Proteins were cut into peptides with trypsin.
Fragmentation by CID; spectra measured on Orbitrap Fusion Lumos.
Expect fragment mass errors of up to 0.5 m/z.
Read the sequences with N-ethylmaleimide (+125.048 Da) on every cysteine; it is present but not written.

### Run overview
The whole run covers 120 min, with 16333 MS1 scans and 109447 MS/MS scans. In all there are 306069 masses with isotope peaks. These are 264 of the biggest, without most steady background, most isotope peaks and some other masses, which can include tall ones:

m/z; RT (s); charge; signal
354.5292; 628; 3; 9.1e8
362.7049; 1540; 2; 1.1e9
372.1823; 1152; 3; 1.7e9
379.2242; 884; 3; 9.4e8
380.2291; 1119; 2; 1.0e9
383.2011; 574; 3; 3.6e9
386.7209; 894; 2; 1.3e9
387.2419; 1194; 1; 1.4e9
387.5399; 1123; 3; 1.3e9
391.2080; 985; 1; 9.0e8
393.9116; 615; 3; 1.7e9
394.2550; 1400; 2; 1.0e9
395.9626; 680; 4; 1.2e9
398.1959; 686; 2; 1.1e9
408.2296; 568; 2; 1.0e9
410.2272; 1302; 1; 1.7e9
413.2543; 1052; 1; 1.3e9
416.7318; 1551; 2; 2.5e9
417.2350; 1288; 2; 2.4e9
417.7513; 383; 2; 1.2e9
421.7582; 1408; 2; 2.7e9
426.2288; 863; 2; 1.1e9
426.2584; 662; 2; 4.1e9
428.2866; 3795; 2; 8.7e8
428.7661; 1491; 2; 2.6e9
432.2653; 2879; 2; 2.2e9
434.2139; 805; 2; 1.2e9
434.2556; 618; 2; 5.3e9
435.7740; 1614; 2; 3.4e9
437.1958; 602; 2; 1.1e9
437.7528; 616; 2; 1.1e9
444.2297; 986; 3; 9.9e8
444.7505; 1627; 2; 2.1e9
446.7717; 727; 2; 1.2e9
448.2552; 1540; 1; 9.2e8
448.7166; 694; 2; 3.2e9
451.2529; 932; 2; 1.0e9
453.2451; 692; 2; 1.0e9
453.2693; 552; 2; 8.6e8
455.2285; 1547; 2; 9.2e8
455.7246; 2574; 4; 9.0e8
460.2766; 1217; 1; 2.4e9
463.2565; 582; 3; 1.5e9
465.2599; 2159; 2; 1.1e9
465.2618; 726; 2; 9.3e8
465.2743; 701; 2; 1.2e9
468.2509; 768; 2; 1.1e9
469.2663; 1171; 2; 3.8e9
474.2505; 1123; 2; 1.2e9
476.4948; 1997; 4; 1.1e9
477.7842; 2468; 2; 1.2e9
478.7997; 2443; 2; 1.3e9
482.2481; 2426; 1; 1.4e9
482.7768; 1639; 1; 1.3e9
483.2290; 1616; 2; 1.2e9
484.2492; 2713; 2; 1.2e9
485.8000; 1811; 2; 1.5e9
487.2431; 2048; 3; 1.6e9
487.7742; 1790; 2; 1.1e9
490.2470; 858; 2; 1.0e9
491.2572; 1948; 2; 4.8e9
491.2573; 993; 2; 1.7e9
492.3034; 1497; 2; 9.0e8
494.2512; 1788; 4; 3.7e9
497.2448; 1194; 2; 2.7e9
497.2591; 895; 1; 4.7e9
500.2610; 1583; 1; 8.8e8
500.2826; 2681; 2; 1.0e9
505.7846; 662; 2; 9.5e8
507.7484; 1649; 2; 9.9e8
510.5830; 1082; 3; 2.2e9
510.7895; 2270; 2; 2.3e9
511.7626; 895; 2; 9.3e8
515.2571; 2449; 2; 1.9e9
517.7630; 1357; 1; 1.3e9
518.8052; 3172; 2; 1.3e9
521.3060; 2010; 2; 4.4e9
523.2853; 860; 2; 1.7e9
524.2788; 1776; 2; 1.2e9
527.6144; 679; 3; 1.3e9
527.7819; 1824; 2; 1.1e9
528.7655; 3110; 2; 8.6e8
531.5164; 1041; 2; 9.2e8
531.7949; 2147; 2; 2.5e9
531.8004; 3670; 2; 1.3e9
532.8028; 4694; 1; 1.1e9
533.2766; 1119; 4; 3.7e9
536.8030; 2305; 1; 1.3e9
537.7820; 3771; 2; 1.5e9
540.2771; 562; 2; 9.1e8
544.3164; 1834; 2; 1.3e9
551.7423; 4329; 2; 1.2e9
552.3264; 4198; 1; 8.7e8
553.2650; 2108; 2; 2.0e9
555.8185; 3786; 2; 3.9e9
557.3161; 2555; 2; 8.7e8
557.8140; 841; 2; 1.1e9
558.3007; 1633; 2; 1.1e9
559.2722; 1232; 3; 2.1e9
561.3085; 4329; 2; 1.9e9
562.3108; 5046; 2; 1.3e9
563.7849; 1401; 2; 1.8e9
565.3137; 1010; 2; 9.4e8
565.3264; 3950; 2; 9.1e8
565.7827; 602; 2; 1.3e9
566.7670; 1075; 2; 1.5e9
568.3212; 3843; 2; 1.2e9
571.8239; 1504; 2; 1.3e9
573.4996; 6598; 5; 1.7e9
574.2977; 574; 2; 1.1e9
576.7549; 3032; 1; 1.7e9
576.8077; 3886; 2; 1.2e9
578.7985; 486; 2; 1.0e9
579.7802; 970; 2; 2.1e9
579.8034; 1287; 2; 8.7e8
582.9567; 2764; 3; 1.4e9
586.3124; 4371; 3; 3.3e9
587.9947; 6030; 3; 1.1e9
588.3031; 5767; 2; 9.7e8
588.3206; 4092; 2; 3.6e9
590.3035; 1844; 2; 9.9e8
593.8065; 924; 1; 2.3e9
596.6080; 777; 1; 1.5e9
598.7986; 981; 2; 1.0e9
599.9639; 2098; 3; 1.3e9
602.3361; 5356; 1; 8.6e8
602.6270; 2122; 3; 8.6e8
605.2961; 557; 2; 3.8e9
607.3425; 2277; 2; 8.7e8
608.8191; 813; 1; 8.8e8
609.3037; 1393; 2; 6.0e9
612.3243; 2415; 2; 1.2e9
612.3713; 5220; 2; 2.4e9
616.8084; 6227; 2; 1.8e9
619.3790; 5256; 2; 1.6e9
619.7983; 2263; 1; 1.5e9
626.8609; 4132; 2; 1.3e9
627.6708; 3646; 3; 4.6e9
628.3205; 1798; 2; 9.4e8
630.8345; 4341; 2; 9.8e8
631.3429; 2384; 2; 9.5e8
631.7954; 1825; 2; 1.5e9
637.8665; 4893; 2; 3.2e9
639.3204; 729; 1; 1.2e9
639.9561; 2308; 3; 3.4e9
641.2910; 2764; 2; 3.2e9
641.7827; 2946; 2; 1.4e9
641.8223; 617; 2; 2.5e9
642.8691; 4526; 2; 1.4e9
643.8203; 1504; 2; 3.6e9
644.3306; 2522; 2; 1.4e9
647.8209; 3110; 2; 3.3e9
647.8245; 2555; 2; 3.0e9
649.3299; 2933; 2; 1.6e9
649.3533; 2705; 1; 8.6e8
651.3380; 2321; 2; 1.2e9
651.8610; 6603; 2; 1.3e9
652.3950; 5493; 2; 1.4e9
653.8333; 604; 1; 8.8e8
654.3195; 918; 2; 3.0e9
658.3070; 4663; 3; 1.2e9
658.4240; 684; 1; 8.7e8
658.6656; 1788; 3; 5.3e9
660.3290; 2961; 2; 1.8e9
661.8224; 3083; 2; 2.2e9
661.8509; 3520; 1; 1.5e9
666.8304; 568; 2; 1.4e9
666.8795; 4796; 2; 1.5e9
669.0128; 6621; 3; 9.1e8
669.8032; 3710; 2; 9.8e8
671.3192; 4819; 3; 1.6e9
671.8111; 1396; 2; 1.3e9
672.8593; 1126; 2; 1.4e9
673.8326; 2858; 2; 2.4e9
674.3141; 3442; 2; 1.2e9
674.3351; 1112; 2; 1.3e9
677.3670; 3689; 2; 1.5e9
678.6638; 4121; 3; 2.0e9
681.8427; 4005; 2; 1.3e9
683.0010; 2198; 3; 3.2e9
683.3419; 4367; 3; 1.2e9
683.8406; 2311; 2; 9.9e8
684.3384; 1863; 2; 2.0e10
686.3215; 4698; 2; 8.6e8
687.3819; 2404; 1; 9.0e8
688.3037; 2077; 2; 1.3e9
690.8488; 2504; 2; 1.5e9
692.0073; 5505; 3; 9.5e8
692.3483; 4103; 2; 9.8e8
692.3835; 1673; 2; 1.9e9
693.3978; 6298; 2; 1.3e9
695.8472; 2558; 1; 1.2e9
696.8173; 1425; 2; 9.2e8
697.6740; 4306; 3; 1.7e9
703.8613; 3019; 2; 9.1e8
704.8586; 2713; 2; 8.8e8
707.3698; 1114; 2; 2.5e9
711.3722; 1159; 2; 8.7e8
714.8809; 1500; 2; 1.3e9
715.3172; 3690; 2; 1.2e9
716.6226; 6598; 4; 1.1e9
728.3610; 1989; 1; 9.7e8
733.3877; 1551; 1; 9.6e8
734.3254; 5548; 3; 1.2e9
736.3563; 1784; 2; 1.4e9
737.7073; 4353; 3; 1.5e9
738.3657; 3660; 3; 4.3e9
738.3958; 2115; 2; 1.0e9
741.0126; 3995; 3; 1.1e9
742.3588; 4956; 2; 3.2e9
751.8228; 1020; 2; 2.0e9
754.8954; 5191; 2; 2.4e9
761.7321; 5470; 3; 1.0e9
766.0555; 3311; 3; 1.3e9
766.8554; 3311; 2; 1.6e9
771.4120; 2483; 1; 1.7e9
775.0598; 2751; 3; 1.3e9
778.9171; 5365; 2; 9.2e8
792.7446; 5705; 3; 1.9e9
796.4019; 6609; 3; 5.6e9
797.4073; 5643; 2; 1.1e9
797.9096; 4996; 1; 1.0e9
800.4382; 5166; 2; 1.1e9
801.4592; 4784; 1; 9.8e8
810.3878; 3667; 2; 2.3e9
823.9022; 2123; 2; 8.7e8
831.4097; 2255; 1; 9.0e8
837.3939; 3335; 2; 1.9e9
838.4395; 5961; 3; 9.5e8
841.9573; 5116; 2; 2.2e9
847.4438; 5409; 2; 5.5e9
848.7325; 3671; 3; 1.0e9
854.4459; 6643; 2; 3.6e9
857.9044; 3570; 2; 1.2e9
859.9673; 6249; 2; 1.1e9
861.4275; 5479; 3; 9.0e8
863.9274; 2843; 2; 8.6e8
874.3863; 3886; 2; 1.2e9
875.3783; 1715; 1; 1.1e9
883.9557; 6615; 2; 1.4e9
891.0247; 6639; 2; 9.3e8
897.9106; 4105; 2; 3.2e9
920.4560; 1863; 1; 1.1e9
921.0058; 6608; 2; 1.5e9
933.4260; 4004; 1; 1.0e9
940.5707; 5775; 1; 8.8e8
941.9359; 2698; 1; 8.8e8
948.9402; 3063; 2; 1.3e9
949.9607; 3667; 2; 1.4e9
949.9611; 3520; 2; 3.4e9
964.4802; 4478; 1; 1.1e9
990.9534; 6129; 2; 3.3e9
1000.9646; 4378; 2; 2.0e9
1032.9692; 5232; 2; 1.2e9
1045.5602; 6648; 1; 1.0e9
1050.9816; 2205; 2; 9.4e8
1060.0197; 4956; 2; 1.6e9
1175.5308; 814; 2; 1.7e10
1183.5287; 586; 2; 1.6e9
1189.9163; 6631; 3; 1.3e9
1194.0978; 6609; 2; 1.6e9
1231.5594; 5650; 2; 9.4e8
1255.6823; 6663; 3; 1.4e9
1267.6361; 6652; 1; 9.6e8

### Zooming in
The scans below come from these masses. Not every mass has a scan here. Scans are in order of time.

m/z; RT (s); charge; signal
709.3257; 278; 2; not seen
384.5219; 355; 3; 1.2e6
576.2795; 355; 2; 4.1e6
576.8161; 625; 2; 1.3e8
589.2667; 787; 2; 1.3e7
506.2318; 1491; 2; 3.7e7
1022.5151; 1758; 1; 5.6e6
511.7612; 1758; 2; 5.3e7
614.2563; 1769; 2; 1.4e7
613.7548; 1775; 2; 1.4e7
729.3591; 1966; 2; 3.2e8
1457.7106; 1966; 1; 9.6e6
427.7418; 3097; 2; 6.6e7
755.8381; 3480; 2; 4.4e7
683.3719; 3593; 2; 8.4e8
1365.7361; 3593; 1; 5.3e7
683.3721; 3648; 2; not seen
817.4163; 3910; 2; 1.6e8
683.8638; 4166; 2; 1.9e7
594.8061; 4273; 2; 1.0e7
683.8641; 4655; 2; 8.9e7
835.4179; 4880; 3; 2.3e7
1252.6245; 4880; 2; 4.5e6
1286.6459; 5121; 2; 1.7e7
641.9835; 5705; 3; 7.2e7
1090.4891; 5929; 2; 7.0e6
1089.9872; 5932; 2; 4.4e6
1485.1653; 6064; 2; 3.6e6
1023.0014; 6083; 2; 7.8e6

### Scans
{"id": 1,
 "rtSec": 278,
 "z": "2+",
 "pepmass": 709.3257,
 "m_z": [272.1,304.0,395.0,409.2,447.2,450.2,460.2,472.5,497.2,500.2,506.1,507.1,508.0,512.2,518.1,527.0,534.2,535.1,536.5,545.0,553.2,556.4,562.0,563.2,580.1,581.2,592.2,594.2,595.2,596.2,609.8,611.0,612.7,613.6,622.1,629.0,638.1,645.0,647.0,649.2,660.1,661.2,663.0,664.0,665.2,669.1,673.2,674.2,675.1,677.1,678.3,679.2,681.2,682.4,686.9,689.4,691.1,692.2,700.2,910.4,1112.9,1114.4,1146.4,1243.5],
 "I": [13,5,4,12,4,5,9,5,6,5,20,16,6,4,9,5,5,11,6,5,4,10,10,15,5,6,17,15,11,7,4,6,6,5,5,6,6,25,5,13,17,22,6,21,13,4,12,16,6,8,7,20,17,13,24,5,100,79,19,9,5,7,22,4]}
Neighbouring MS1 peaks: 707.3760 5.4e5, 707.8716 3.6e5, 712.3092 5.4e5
Labelled peaks: b11+ at 1146.4 | prec-H2O++ at 700.2 | y11++ at 592.2 | a6+ at 594.2 | y2+ at 272.1 | y3+ at 409.2 | y8+ at 910.4 | b6+ at 622.1 | b12+ at 1243.5
Peptide call: SFASDNNSSVHPR - very strong

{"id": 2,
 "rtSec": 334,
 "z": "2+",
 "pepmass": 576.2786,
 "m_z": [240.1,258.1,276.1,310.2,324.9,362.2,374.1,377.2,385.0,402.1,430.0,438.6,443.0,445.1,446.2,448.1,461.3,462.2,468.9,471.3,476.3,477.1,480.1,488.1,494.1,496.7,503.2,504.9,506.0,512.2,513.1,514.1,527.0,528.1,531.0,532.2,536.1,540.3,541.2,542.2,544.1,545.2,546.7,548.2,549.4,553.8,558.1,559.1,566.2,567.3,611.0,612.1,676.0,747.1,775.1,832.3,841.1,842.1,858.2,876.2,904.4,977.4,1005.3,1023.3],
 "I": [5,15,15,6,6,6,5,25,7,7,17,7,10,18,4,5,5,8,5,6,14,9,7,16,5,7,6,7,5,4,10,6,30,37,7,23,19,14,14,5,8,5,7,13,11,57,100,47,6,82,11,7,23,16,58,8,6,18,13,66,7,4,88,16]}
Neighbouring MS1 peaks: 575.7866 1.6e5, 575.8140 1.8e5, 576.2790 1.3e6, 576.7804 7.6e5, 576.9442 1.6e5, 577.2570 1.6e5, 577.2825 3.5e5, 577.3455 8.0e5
Labelled peaks: b7+ at 1005.3 | prec-H2O++ at 567.3 | b6+ at 876.2 | b5+ at 775.1 | y3+ at 377.2 | b4+ at 676.0 | y2-H2O+ at 258.1 | y2+ at 276.1 | y4+ at 476.3 | b6-H2O+ at 858.2 | b3+ at 513.1 | b2+ at 385.0
Peptide call: RCQYVTEK - very strong

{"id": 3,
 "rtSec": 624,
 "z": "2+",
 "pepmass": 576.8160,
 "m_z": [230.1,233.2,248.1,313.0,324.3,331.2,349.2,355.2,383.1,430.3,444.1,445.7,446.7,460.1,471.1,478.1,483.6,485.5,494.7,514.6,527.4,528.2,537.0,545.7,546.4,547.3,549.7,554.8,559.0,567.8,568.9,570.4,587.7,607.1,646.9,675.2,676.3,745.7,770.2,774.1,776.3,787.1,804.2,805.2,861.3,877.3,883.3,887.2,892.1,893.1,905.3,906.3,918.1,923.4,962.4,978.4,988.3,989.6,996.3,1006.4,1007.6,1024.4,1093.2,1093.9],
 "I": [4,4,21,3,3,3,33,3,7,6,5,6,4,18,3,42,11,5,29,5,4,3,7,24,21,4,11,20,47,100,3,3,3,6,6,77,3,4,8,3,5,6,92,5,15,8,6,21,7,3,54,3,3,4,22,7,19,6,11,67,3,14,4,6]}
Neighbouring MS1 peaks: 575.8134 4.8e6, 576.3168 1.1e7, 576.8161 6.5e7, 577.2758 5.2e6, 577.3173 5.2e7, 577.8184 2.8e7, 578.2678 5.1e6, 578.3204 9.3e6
Labelled peaks: prec-H2O++ at 567.8 | b6+ at 804.2 | b5+ at 675.2 | b8+ at 1006.4 | b7+ at 905.3 | y4+ at 478.1 | y3+ at 349.2 | b7-H2O+ at 887.2 | y2+ at 248.1 | b8-H2O+ at 988.3 | y4-H2O+ at 460.1 | y8+ at 996.3 | a7+ at 877.3 | y6+ at 770.2 | b3+ at 383.1 | y5+ at 607.1 | y7+ at 883.3 | a6+ at 776.3 | b6+ iso1 at 805.2 | a3+ at 355.2 | b8+ iso1 at 1007.6 | b7+ iso1 at 906.3 | b5+ iso1 at 676.3
Peptide call: RLLYEETTK - very strong

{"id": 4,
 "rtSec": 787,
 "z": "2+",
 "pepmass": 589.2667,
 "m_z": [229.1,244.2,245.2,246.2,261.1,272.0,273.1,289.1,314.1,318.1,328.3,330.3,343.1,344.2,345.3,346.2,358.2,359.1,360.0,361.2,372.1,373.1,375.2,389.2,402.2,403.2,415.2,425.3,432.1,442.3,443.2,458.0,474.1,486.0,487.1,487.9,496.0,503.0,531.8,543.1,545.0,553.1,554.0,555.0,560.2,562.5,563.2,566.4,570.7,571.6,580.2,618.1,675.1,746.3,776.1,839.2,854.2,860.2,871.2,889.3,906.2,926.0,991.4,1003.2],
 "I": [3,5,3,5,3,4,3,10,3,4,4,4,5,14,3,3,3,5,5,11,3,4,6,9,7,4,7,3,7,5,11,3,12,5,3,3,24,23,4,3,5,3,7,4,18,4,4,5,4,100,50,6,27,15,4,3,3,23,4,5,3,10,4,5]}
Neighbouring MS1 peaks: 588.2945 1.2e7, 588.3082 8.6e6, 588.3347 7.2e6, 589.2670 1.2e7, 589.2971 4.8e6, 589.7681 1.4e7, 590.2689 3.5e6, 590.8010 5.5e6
Labelled peaks: prec-H2O++ at 580.2 | b7+ at 675.1 | y9++ at 496.0 | b5+ at 503.0 | y8+ at 860.2 | y5+ at 560.2 | y7+ at 746.3 | y2+ at 289.1 | y3+ at 402.2 | b4+ at 432.1 | b6+ at 618.1 | b5-NH3+ at 486.0 | b9+ at 889.3 | b3+ at 318.1 | b9-H2O+ at 871.2 | b8+ at 776.1 | y9+ at 991.4
Peptide call: DAMNADGTINR - very strong

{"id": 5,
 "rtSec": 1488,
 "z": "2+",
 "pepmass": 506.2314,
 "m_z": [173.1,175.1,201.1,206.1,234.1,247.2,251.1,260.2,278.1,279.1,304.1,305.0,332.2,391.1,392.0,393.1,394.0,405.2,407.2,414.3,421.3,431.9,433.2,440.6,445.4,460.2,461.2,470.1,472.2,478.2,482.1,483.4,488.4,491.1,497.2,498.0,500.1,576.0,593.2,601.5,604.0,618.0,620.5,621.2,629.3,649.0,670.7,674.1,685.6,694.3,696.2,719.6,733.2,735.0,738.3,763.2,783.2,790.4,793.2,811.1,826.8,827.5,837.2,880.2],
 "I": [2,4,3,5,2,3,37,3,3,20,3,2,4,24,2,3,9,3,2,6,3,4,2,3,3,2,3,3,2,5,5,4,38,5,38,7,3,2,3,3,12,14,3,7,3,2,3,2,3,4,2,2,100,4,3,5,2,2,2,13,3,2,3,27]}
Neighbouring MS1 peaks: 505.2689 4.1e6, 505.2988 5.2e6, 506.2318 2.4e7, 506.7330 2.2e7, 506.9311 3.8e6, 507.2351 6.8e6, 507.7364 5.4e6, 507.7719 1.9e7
Labelled peaks: y6+ at 733.2 | prec-H2O++ at 497.2 | a2+ at 251.1 | y7+ at 880.2 | y3+ at 391.1 | b2+ at 279.1 | y5+ at 618.0 | b5-NH3+ at 604.0 | b3+ at 394.0 | b5+ at 621.2 | b4-NH3+ at 491.1 | y1+ at 175.1 | b7+ at 837.2 | y2+ at 304.1 | y3+ iso1 at 392.0
Peptide call: MFDNLSER - very strong

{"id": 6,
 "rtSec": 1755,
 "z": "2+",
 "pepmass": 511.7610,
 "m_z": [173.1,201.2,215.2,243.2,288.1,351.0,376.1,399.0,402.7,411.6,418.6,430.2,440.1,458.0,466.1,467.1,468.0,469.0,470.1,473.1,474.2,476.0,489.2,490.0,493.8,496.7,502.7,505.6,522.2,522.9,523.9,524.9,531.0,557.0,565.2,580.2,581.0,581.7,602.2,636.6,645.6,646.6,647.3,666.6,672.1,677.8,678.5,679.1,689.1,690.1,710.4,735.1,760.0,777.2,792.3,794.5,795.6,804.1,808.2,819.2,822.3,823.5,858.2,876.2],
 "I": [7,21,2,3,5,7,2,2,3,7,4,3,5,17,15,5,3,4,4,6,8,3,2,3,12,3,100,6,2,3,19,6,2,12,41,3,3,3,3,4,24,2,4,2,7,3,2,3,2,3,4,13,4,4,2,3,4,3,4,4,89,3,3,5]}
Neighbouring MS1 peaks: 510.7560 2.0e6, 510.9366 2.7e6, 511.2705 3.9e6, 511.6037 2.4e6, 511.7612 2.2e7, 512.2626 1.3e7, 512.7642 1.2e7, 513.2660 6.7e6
Labelled peaks: prec-H2O++ at 502.7 | y8+ at 822.3 | y5+ at 565.2 | b5+ at 458.0 | y4+ at 466.1 | y7+ at 735.1 | b6+ at 557.0 | b7+ at 672.1 | y3+ at 351.0 | b5-H2O+ at 440.1 | y4+ iso1 at 467.1 | b9+ at 876.2 | b8+ at 819.2 | b9-H2O+ at 858.2
Peptide call: AESGIVDFGK - very strong

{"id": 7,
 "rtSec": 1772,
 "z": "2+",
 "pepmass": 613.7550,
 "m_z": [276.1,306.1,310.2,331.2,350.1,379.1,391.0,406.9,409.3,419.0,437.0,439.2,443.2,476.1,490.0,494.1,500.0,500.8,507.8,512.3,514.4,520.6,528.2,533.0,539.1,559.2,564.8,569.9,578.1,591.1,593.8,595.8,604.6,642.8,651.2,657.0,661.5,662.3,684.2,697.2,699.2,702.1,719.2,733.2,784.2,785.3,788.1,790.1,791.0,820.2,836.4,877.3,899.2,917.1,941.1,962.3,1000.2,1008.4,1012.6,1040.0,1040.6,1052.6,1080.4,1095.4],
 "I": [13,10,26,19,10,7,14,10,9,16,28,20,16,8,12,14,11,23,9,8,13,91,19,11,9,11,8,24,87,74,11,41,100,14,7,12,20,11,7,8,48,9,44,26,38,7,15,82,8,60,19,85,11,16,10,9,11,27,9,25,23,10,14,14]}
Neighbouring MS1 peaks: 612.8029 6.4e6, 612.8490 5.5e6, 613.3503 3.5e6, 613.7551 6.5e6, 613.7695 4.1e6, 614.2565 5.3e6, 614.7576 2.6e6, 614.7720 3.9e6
Labelled peaks: prec-H2O++ at 604.6 | y8++ at 520.6 | y9++ at 578.1 | y7+ at 877.3 | y6+ at 790.1 | b4+ at 437.0 | y2+ at 310.2 | y5+ at 733.2 | y3+ or y7++ at 439.2 | b8+ at 917.1 | b4-H2O+ at 419.0 | b7+ at 788.1 | b5+ at 494.1 | b9+ at 1080.4 | b6+ at 657.0 | b8-H2O+ at 899.2 | b3+ at 350.1 | y6+ iso1 at 791.0 | b5-H2O+ at 476.1
Peptide call: ADYSGYMEYK - very strong

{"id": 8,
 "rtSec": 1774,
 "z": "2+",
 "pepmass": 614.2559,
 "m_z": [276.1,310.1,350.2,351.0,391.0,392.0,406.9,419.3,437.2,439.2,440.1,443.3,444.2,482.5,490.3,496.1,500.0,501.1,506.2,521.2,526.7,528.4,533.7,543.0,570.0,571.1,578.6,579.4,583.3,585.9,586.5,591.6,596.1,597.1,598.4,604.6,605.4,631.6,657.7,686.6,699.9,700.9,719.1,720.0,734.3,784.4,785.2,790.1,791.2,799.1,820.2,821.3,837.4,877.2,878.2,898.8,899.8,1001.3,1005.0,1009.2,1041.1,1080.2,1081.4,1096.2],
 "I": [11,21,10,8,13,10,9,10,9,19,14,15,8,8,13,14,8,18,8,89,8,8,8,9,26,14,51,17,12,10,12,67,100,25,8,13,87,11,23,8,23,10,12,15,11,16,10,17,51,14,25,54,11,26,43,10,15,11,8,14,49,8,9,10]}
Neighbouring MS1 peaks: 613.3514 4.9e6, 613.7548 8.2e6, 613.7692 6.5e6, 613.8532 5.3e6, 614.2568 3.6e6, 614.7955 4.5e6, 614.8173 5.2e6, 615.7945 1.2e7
Labelled peaks: y8++ at 521.2 | prec-NH3++ at 605.4 | y9++ at 578.6 | y4+ at 570.0 | y7+ at 877.2 | y2+ at 310.1 | y3+ at 439.2 | y6+ at 790.1 | prec-H2O++ at 604.6 | b3+ at 350.2 | b4+ at 437.2 | b9+ at 1080.2
Peptide call: ADYSGYMEYK with an M+1 precursor - very strong

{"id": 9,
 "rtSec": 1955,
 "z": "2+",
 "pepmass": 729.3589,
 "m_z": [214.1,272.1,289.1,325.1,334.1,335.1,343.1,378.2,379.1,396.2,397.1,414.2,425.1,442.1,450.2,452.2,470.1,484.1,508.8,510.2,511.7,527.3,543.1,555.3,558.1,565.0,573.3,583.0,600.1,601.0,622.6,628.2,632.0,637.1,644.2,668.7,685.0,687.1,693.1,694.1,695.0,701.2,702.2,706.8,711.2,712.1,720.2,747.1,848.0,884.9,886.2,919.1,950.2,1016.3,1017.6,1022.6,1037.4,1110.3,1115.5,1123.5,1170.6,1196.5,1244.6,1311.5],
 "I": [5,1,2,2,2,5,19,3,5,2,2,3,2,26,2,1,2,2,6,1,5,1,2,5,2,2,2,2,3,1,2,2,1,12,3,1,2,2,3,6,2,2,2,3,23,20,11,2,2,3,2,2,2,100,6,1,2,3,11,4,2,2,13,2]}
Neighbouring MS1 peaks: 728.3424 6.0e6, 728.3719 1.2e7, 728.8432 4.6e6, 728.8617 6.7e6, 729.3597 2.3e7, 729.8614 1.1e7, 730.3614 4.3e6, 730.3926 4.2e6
Labelled peaks: y9+ at 1016.3 | b4+ at 442.1 | b7+ at 711.2 | b3+ at 343.1 | y11+ at 1244.6 | y10+ at 1115.5 | prec-H2O++ at 720.2 | y9++ at 508.8 | b2+ at 214.1 | a4+ at 414.2 | b12+ at 1311.5 | b4-NH3+ at 425.1 | y10++ at 558.1 | y6+ at 747.1
Peptide call: NVEVPATDEQLDK - very strong

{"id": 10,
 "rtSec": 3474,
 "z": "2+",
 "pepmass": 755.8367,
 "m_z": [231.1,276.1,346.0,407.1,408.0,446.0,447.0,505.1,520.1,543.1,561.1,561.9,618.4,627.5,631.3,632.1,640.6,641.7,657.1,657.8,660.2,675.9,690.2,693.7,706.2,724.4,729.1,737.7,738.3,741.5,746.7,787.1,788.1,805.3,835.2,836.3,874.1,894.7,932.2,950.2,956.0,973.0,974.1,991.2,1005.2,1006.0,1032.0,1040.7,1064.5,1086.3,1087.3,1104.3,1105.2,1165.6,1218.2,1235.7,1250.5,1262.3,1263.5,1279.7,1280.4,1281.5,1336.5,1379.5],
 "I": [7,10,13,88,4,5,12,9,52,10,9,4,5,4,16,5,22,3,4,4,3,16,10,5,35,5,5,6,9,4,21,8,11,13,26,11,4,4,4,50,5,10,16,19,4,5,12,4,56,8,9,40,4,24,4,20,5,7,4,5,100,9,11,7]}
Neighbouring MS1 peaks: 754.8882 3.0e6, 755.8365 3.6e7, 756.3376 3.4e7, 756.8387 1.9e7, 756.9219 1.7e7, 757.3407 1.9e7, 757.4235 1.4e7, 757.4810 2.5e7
Labelled peaks: y10+ at 1280.4 | y3+ at 407.1 | y8+ at 1064.5 | y4+ at 520.1 | y7+ at 950.2 | b9+ at 1104.3 | y5+ at 706.2 | y6+ at 835.2 | y9+ at 1165.6 | y10++ at 640.6 | prec-H2O++ at 746.7 | b8+ at 991.2 | b6+ at 675.9 | b7+ at 805.3 | b3+ at 346.0 | b4+ at 447.0 | b11+ at 1336.5 | y6+ iso1 at 836.3 | b7-NH3+ at 788.1 | y2+ at 276.1 | b5-H2O+ at 543.1 | y11++ at 690.2 | b5+ at 561.1 | b9-NH3+ at 1087.3 | y10+ iso1 at 1281.5 | b9-H2O+ at 1086.3 | b7-H2O+ at 787.1 | y11+ at 1379.5 | y10-H2O+ at 1262.3 | b2+ at 231.1 | y7-H2O+ at 932.2 | b5+ iso1 at 561.9 | b10-NH3+ at 1218.2 | b9+ iso1 at 1105.2 | y3+ iso1 at 408.0
Peptide call: MVDTNDEWIMTR - very strong

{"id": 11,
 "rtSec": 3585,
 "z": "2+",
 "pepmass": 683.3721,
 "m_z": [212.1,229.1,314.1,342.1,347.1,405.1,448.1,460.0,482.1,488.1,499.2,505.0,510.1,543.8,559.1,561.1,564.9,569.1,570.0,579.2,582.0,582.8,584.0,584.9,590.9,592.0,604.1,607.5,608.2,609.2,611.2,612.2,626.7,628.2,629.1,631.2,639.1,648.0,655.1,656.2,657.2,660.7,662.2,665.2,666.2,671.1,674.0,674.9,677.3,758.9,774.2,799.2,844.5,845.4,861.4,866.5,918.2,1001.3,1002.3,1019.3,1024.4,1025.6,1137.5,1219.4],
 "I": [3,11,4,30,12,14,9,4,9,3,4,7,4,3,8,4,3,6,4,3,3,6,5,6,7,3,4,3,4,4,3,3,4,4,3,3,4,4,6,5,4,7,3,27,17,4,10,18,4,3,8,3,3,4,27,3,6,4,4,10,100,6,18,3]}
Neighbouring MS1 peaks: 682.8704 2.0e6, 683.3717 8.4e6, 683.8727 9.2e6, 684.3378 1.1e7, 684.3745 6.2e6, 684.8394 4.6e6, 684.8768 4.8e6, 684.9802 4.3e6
Labelled peaks: y9+ at 1024.4 | b3+ at 342.1 | y8+ at 861.4 | y10+ at 1137.5 | y3+ at 347.1 | b9+ at 1019.3 | y4+ at 448.1 | y7+ at 774.2 | b4+ at 505.0 | y9+ iso1 at 1025.6 | b8+ at 918.2 | a3+ at 314.1 | y5+ at 561.1 | b9-NH3+ at 1002.3 | b9-H2O+ at 1001.3 | b4-NH3+ at 488.1 | b11+ at 1219.4
Peptide call: NNIYSVNITSIK - very strong

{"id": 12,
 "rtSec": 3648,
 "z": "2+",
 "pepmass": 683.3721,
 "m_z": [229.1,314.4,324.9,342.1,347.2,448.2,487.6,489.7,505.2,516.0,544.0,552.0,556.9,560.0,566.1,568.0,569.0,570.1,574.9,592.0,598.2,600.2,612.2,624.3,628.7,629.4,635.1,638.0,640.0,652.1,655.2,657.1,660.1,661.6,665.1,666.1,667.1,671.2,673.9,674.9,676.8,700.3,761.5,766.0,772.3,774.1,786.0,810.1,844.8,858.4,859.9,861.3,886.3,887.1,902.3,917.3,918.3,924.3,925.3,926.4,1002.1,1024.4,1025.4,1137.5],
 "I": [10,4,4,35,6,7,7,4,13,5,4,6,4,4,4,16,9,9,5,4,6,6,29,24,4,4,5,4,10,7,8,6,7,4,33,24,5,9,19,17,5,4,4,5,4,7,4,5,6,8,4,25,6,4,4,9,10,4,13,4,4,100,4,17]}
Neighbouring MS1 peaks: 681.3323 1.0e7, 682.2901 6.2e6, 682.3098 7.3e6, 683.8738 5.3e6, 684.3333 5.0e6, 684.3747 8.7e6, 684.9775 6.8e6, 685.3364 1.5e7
Same precursor as scan 11. Shared peaks include scan 11's b3+, b4+, b8+, y3+, y4+, y8+, y9+ and y10+.
Labelled peaks: y9+ at 1024.4 | b3+ at 342.1 | y8+ at 861.3 | y10+ at 1137.5 | b4+ at 505.2 | b2+ at 229.1 | b8+ at 918.3 | y4+ at 448.2 | y3+ at 347.2 | b5-NH3+ at 574.9 | y9+ iso1 at 1025.4 | b5+ at 592.0 | b3-NH3+ at 324.9
Peptide call: NNIYSVNITSIK - very strong

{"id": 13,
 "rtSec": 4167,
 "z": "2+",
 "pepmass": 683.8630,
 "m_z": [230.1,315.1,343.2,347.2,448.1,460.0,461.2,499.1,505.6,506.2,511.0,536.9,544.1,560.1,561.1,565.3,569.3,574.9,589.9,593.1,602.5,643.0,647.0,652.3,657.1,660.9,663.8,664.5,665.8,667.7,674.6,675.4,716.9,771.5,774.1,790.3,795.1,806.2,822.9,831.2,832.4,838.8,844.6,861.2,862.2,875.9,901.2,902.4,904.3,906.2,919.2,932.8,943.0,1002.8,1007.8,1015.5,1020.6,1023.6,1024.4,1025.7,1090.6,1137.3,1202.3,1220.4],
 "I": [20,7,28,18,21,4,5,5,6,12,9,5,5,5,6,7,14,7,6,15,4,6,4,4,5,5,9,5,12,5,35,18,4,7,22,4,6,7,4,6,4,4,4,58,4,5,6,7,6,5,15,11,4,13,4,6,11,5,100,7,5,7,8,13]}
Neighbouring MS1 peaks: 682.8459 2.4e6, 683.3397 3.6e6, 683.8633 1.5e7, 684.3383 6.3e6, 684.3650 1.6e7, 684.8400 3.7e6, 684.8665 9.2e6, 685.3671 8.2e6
Relative to scan 11, this peptide measures about 0.98 Da heavier. The peaks in common include that scan's y3+, y4+, y5+, y7+, y8+ and y9+.
Labelled peaks: y9+ at 1024.4 | y8+ at 861.2 | prec-H2O++ at 674.6 | b3+ at 343.2 | y7+ at 774.1 | y4+ at 448.1 | b2+ at 230.1 | y3+ at 347.2 | b5+ at 593.1 | b8+ at 919.2 | y10++ at 569.3 | b11+ at 1220.4 | b4+ at 506.2 | b9+ at 1020.6 | b11-H2O+ at 1202.3 | b8-NH3+ at 902.4 | b7+ at 806.2 | a3+ at 315.1 | b8-H2O+ at 901.2 | y5+ at 561.1 | y5-NH3+ at 544.1 | y8+ iso1 at 862.2
Peptide call: N(+0.98)NIYSVNITSIK - strong; alternatively NN(+0.98)IYSVNITSIK - very weak
The site of the modification is ambiguous.

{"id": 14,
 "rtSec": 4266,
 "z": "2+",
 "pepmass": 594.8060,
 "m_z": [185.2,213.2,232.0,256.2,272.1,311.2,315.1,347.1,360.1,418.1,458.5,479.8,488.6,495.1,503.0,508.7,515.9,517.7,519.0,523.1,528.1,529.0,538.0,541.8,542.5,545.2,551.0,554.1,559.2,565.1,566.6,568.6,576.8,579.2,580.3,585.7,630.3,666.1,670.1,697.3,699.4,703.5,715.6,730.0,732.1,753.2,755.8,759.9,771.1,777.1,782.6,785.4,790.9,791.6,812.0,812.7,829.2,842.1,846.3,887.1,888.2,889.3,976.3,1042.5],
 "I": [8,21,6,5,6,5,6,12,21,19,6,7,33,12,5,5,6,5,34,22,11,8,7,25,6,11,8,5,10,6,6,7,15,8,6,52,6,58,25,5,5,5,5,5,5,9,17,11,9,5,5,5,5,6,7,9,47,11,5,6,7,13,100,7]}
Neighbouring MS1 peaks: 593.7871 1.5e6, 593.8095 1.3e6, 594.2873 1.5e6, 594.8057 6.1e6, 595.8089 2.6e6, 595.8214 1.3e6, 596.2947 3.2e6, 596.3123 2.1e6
Labelled peaks: y8+ at 976.3 | y6+ at 666.1 | prec-H2O++ at 585.7 | y7+ at 829.2 | y5+ at 519.0 | y8++ at 488.6 | b5+ at 670.1 | b4+ at 523.1 | b3+ at 360.1 | b2+ at 213.2 | y4+ at 418.1 | a4+ at 495.1 | y3+ at 347.1 | y9++ at 545.2 | b7+ at 842.1 | b6-H2O+ at 753.2 | b6+ at 771.1 | y2+ at 232.0
Peptide call: VLFYFTADGR - very strong

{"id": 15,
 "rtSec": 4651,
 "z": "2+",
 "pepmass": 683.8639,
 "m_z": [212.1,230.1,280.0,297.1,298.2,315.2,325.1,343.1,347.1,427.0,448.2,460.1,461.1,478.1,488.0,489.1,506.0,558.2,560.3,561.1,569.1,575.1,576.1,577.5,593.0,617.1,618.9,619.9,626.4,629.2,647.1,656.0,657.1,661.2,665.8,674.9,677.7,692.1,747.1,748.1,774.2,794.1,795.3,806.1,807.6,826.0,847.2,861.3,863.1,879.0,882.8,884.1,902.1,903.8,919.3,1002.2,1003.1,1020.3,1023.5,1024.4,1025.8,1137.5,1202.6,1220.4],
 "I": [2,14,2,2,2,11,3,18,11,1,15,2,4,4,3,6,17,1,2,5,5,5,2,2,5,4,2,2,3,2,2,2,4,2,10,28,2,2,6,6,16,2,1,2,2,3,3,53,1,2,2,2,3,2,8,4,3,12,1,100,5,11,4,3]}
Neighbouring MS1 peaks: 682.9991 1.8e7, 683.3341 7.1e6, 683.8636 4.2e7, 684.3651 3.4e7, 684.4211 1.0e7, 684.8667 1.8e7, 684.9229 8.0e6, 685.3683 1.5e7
The same precursor as scan 13, but 8 min later. The peaks in common include that scan's b11+, y3+, y4+, y5+, y7+, y8+, y9+ and y10++.
Labelled peaks: y9+ at 1024.4 | y8+ at 861.3 | prec-H2O++ at 674.9 | b3+ at 343.1 | b4+ at 506.0 | y7+ at 774.2 | y4+ at 448.2 | b2+ at 230.1 | b9+ at 1020.3 | y10+ at 1137.5 | a3+ at 315.2 | y3+ at 347.1 | b8+ at 919.3 | b4-NH3+ at 489.1 | b5+ at 593.0 | b5-H2O+ at 575.1 | y5+ at 561.1 | y10++ at 569.1 | b9-H2O+ at 1002.2 | y6-H2O+ at 657.1 | b11-H2O+ at 1202.6 | a4+ at 478.1 | b8-NH3+ at 902.1 | b9-H2O+ iso1 at 1003.1 | b4-H2O+ at 488.0 | b3-H2O+ at 325.1 | b11+ at 1220.4 | y11++ at 626.4 | b6+ at 692.1
Peptide call: N(+0.98)NIYSVNITSIK - weak; alternatively NN(+0.98)IYSVNITSIK - weak
The site of the modification is ambiguous.

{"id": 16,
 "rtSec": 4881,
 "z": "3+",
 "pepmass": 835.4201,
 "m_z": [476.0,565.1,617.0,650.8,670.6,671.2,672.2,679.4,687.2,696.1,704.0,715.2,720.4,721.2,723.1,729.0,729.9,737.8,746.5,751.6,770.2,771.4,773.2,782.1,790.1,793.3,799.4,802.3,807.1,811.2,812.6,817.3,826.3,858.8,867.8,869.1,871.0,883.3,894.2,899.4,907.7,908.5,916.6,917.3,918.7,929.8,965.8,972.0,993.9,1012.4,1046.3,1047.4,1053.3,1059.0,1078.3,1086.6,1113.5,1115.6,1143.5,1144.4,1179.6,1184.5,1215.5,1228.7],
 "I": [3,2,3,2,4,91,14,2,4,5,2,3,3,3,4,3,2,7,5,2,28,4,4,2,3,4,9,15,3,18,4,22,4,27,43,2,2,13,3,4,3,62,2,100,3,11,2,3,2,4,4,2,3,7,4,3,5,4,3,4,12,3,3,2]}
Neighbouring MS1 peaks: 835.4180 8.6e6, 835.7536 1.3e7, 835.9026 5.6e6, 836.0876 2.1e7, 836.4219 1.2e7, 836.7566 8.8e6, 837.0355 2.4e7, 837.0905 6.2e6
Labelled peaks: b17++ at 917.3 | y6+ at 671.2 | b17-H2O++ at 908.5 | b16++ at 867.8 | y7+ at 770.2 | b16-H2O++ at 858.8 | b15++ at 811.2 | b15-H2O++ at 802.3 | y6+ iso1 at 672.2 | y8+ at 883.3 | b22++ at 1179.6 | b8-NH3+ at 799.4 | y10+ at 1113.5 | y9+ at 1012.4 | y7+ iso1 at 771.4 | b7+ at 715.2
Peptide call: RGNTGDNTPAMLYTEIVPGEQIK - very strong

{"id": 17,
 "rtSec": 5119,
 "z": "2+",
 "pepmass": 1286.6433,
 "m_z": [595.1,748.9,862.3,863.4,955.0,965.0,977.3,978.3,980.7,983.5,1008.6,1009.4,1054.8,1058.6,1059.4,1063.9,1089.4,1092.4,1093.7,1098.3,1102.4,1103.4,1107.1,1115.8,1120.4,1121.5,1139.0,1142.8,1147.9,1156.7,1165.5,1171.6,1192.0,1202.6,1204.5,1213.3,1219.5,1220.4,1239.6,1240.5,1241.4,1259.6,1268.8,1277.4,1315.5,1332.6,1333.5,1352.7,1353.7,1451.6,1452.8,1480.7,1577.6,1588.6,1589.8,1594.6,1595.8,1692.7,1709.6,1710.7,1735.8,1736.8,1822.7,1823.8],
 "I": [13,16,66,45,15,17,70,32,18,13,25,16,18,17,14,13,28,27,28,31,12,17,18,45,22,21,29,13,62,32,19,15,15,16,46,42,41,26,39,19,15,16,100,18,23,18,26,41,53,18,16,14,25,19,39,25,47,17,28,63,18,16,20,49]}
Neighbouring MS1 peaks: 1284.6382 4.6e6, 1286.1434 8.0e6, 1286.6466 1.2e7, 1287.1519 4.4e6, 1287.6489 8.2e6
Labelled peaks: y9+ at 977.3 | y8+ at 862.3 | y20++ at 1115.8 | y8+ iso1 at 863.4 | b11+ at 1219.5 | y12+ at 1352.7 | y11+ at 1239.6 | b21++ at 1156.7 | y9+ iso1 at 978.3 | b15+ at 1709.6 | y10+ at 1092.4 | b11+ iso1 at 1220.4 | b14-NH3+ at 1577.6 | b14+ at 1594.6 | b12-NH3+ at 1315.5 | b10+ at 1120.4 | y16+ at 1822.7 | y11+ iso1 at 1240.5 | y14+ at 1588.6 | b12+ at 1332.6 | y17++ at 980.7 | y13+ at 1451.6 | y15+ at 1735.8 | prec-H2O++ at 1277.4 | y19++ at 1058.6 | b15-NH3+ at 1692.7 | b10-NH3+ at 1103.4 | y13+ iso1 at 1452.8 | b11-NH3+ at 1202.6 | y15+ iso1 at 1736.8 | b6-NH3+ at 595.1 | b9+ at 983.5 | b10-H2O+ at 1102.4
Peptide call: EIVNVGHSFHVIFDDSSNQSVLK with an M+1 precursor - moderate; alternatively EIVN(+0.98)VGHSFHVIFDDSSNQSVLK - very weak
A deamidated peptide is hard to tell from a heavier isotope of the unmodified one.

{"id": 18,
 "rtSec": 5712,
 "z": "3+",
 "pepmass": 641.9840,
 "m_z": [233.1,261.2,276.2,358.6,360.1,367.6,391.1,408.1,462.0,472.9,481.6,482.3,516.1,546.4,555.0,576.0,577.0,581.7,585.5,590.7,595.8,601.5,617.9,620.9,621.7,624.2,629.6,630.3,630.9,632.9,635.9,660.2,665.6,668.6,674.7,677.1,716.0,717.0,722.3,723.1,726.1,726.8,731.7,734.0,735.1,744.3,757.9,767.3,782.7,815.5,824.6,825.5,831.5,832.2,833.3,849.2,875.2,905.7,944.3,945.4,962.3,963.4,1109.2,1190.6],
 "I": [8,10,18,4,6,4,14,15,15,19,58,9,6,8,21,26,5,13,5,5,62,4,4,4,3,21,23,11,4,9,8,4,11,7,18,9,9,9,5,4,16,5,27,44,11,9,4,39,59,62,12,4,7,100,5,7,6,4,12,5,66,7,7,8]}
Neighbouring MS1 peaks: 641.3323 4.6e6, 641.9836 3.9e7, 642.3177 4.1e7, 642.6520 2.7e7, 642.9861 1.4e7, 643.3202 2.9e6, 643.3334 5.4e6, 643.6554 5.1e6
Labelled peaks: y8+ at 962.3 | b9++ at 595.8 | b7+ at 815.5 | y8++ or b8++ at 481.6 | y7+ at 734.0 | b13++ at 767.3 | b12++ at 731.7 | y5+ at 576.0 | b10++ at 624.2 | y9++ at 555.0 | b8-H2O++ or y8-H2O++ at 472.9 | b11++ at 674.7 | y2+ at 276.2 | b7++ at 408.1 | y4+ at 462.0 | y3+ at 391.1 | y10-H2O++ at 581.7 | b14++ at 824.6 | y8-H2O+ or b8-H2O+ at 944.3 | y7+ iso1 at 735.1 | y6+ at 677.1 | b6+ at 744.3 | prec-H2O+++ at 635.9 | b9+ at 1190.6 | y8+ iso1 at 963.4 | y9+ at 1109.2 | b4+ at 516.1 | y5+ iso1 at 577.0 | y10++ at 590.7 | y6-NH3+ at 660.2 | y7++ at 367.6
Peptide call: RLFVIDAFCGTNADTR - very strong

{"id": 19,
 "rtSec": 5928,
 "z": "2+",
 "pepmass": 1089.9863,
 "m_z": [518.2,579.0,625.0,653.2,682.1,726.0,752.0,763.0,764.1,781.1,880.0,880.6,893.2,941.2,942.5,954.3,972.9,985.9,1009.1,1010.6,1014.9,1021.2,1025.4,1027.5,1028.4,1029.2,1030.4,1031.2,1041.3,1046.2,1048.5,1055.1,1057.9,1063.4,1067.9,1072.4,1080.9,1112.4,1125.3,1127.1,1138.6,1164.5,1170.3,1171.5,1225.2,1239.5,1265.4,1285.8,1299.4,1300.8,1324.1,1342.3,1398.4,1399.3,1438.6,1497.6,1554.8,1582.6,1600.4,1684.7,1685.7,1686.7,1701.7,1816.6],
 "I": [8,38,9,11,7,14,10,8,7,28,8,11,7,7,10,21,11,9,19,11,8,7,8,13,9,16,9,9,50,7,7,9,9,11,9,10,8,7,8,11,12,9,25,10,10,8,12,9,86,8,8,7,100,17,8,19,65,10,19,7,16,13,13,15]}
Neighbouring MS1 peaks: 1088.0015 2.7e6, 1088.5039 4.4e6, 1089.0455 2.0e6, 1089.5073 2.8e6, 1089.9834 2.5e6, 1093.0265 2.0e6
Labelled peaks: y11+ at 1398.4 | y10+ at 1299.4 | y13+ at 1554.8 | y8+ at 1041.3 | y5+ at 579.0 | b7+ at 781.1 | y9+ at 1170.3 | y7+ at 954.3 | b13+ at 1600.4 | b9+ at 1009.1 | y12+ at 1497.6 | y11+ iso1 at 1399.3 | y15+ at 1816.6 | y6+ at 726.0 | y14+ at 1701.7 | y16++ at 972.9 | b13-H2O+ at 1582.6 | b11+ at 1225.2 | b5+ at 625.0 | b8+ at 880.0 | prec-H2O++ at 1080.9 | b7-H2O+ at 763.0 | y14-NH3+ at 1684.7 | b6+ at 682.1
Peptide call: YAQDFGVVEESCFPYTAK - very strong

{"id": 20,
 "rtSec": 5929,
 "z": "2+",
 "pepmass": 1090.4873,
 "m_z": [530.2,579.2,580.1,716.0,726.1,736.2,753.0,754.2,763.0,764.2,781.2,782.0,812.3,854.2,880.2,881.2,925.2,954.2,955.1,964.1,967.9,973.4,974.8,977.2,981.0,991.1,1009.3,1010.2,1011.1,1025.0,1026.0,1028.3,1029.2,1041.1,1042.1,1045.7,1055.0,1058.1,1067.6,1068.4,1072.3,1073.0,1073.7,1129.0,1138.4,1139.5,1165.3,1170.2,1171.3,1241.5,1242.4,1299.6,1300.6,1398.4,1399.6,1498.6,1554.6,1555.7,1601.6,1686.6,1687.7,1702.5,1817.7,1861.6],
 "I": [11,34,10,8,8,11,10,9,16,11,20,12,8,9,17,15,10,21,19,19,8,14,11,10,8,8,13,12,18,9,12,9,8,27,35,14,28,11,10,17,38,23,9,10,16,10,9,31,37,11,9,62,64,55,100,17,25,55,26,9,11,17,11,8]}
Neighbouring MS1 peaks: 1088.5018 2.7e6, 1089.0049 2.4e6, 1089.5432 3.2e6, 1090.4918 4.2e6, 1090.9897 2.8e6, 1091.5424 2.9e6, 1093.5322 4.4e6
Labelled peaks: y10+ at 1299.6 | y11+ at 1398.4 | y5+ at 579.2 | y9+ at 1170.2 | y8+ at 1041.1 | y13+ at 1554.6 | y7+ at 954.2 | b7+ at 781.2 | b8+ at 880.2 | b7-H2O+ at 763.0 | b10+ at 1138.4 | b9+ at 1009.3 | b7+ iso1 at 782.0 | y5+ iso1 at 580.1 | b10+ iso1 at 1139.5 | y6+ at 726.1
Peptide call: YAQDFGVVEESCFPYTAK with an M+1 precursor - strong

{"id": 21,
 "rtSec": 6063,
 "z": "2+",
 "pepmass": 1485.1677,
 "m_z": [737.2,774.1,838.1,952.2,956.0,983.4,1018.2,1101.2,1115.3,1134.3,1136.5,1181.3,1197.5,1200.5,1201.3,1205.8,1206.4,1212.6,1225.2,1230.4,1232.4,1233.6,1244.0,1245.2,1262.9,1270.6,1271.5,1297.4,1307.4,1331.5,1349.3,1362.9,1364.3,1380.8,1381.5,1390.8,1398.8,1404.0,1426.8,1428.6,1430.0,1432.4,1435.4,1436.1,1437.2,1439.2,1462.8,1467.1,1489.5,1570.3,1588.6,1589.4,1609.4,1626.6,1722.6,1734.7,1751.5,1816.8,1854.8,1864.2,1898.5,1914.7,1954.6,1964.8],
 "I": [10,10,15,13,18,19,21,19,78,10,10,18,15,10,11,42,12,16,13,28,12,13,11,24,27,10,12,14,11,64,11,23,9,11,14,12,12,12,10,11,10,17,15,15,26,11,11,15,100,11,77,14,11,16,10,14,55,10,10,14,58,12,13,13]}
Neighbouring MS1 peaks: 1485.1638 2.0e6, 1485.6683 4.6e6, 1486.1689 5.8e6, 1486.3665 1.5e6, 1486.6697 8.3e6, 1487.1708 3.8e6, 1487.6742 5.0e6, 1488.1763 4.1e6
Labelled peaks: y13+ at 1489.5 | y9+ at 1115.3 | y14+ at 1588.6 | y11+ at 1331.5 | y16+ at 1898.5 | y15+ at 1751.5 | y21++ at 1205.8 | y10+ at 1230.4 | y22++ at 1262.9 | y12+ at 1432.4 | y7+ at 838.1 | b12+ at 1381.5 | y15-NH3+ at 1734.7 | y8+ at 952.2 | b11-NH3+ at 1201.3 | y6+ at 737.2 | b11-H2O+ at 1200.5 | b16-NH3+ at 1722.6 | b17+ at 1854.8 | b12-NH3+ at 1364.3
Peptide call: MLSINPENGDFYVGTTDYNTNGDIYR - very strong

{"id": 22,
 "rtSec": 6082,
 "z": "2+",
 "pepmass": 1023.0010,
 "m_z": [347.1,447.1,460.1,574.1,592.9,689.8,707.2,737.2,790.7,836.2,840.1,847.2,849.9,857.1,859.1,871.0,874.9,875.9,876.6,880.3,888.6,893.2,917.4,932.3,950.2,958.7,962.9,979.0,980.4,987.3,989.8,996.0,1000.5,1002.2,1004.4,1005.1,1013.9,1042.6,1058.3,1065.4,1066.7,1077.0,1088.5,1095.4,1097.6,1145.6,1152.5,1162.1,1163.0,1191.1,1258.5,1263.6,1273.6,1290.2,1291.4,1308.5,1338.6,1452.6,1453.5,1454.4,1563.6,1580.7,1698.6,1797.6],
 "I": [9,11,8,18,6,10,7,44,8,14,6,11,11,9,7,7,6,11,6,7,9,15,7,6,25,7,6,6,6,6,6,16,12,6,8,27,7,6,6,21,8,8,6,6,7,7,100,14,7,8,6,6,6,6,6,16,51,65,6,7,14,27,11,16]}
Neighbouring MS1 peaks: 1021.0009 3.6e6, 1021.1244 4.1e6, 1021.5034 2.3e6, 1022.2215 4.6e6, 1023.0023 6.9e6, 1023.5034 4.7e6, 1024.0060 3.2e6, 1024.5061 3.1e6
Labelled peaks: y10+ at 1152.5 | y12+ at 1452.6 | y11+ at 1338.6 | y6+ at 737.2 | y13+ at 1580.7 | y8+ at 950.2 | y9+ at 1065.4 | y5+ at 574.1 | b11+ at 1308.5 | b15+ at 1797.6 | b7+ at 893.2 | y7+ at 836.2 | y13-NH3+ at 1563.6 | y14++ at 847.2 | b14+ at 1698.6 | b4-H2O+ at 447.1 | y3+ at 347.1 | y13++ at 790.7 | y4+ at 460.1 | b6+ at 707.2 | b12-NH3+ at 1454.4 | prec-H2O++ at 1013.9 | b9+ at 1095.4 | b5+ at 592.9 | b11-NH3+ at 1291.4 | b8+ at 980.4 | b11-H2O+ at 1290.2
Peptide call: YSTIQNWSDNVYNLVTK - very strong

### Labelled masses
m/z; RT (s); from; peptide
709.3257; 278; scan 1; SFASDNNSSVHPR
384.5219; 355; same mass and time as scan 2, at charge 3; RCQYVTEK
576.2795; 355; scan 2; RCQYVTEK
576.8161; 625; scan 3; RLLYEETTK
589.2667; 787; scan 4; DAMNADGTINR
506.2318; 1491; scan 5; MFDNLSER
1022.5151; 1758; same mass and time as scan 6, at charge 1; AESGIVDFGK
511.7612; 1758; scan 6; AESGIVDFGK
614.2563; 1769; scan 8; ADYSGYMEYK with an M+1 precursor
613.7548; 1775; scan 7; ADYSGYMEYK
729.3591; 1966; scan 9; NVEVPATDEQLDK
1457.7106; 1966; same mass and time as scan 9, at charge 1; NVEVPATDEQLDK
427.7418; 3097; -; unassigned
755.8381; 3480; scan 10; MVDTNDEWIMTR
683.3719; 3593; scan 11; NNIYSVNITSIK
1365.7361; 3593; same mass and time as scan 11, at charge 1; NNIYSVNITSIK
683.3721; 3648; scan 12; NNIYSVNITSIK
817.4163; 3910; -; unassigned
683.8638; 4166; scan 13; N(+0.98)NIYSVNITSIK (site uncertain)
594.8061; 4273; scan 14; VLFYFTADGR
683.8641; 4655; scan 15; N(+0.98)NIYSVNITSIK (site uncertain)
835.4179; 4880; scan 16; RGNTGDNTPAMLYTEIVPGEQIK
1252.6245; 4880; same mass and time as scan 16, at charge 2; RGNTGDNTPAMLYTEIVPGEQIK
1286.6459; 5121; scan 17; EIVNVGHSFHVIFDDSSNQSVLK with an M+1 precursor (uncertain)
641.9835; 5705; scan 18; RLFVIDAFCGTNADTR
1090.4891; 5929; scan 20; YAQDFGVVEESCFPYTAK with an M+1 precursor
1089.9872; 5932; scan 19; YAQDFGVVEESCFPYTAK
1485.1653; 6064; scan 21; MLSINPENGDFYVGTTDYNTNGDIYR
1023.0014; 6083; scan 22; YSTIQNWSDNVYNLVTK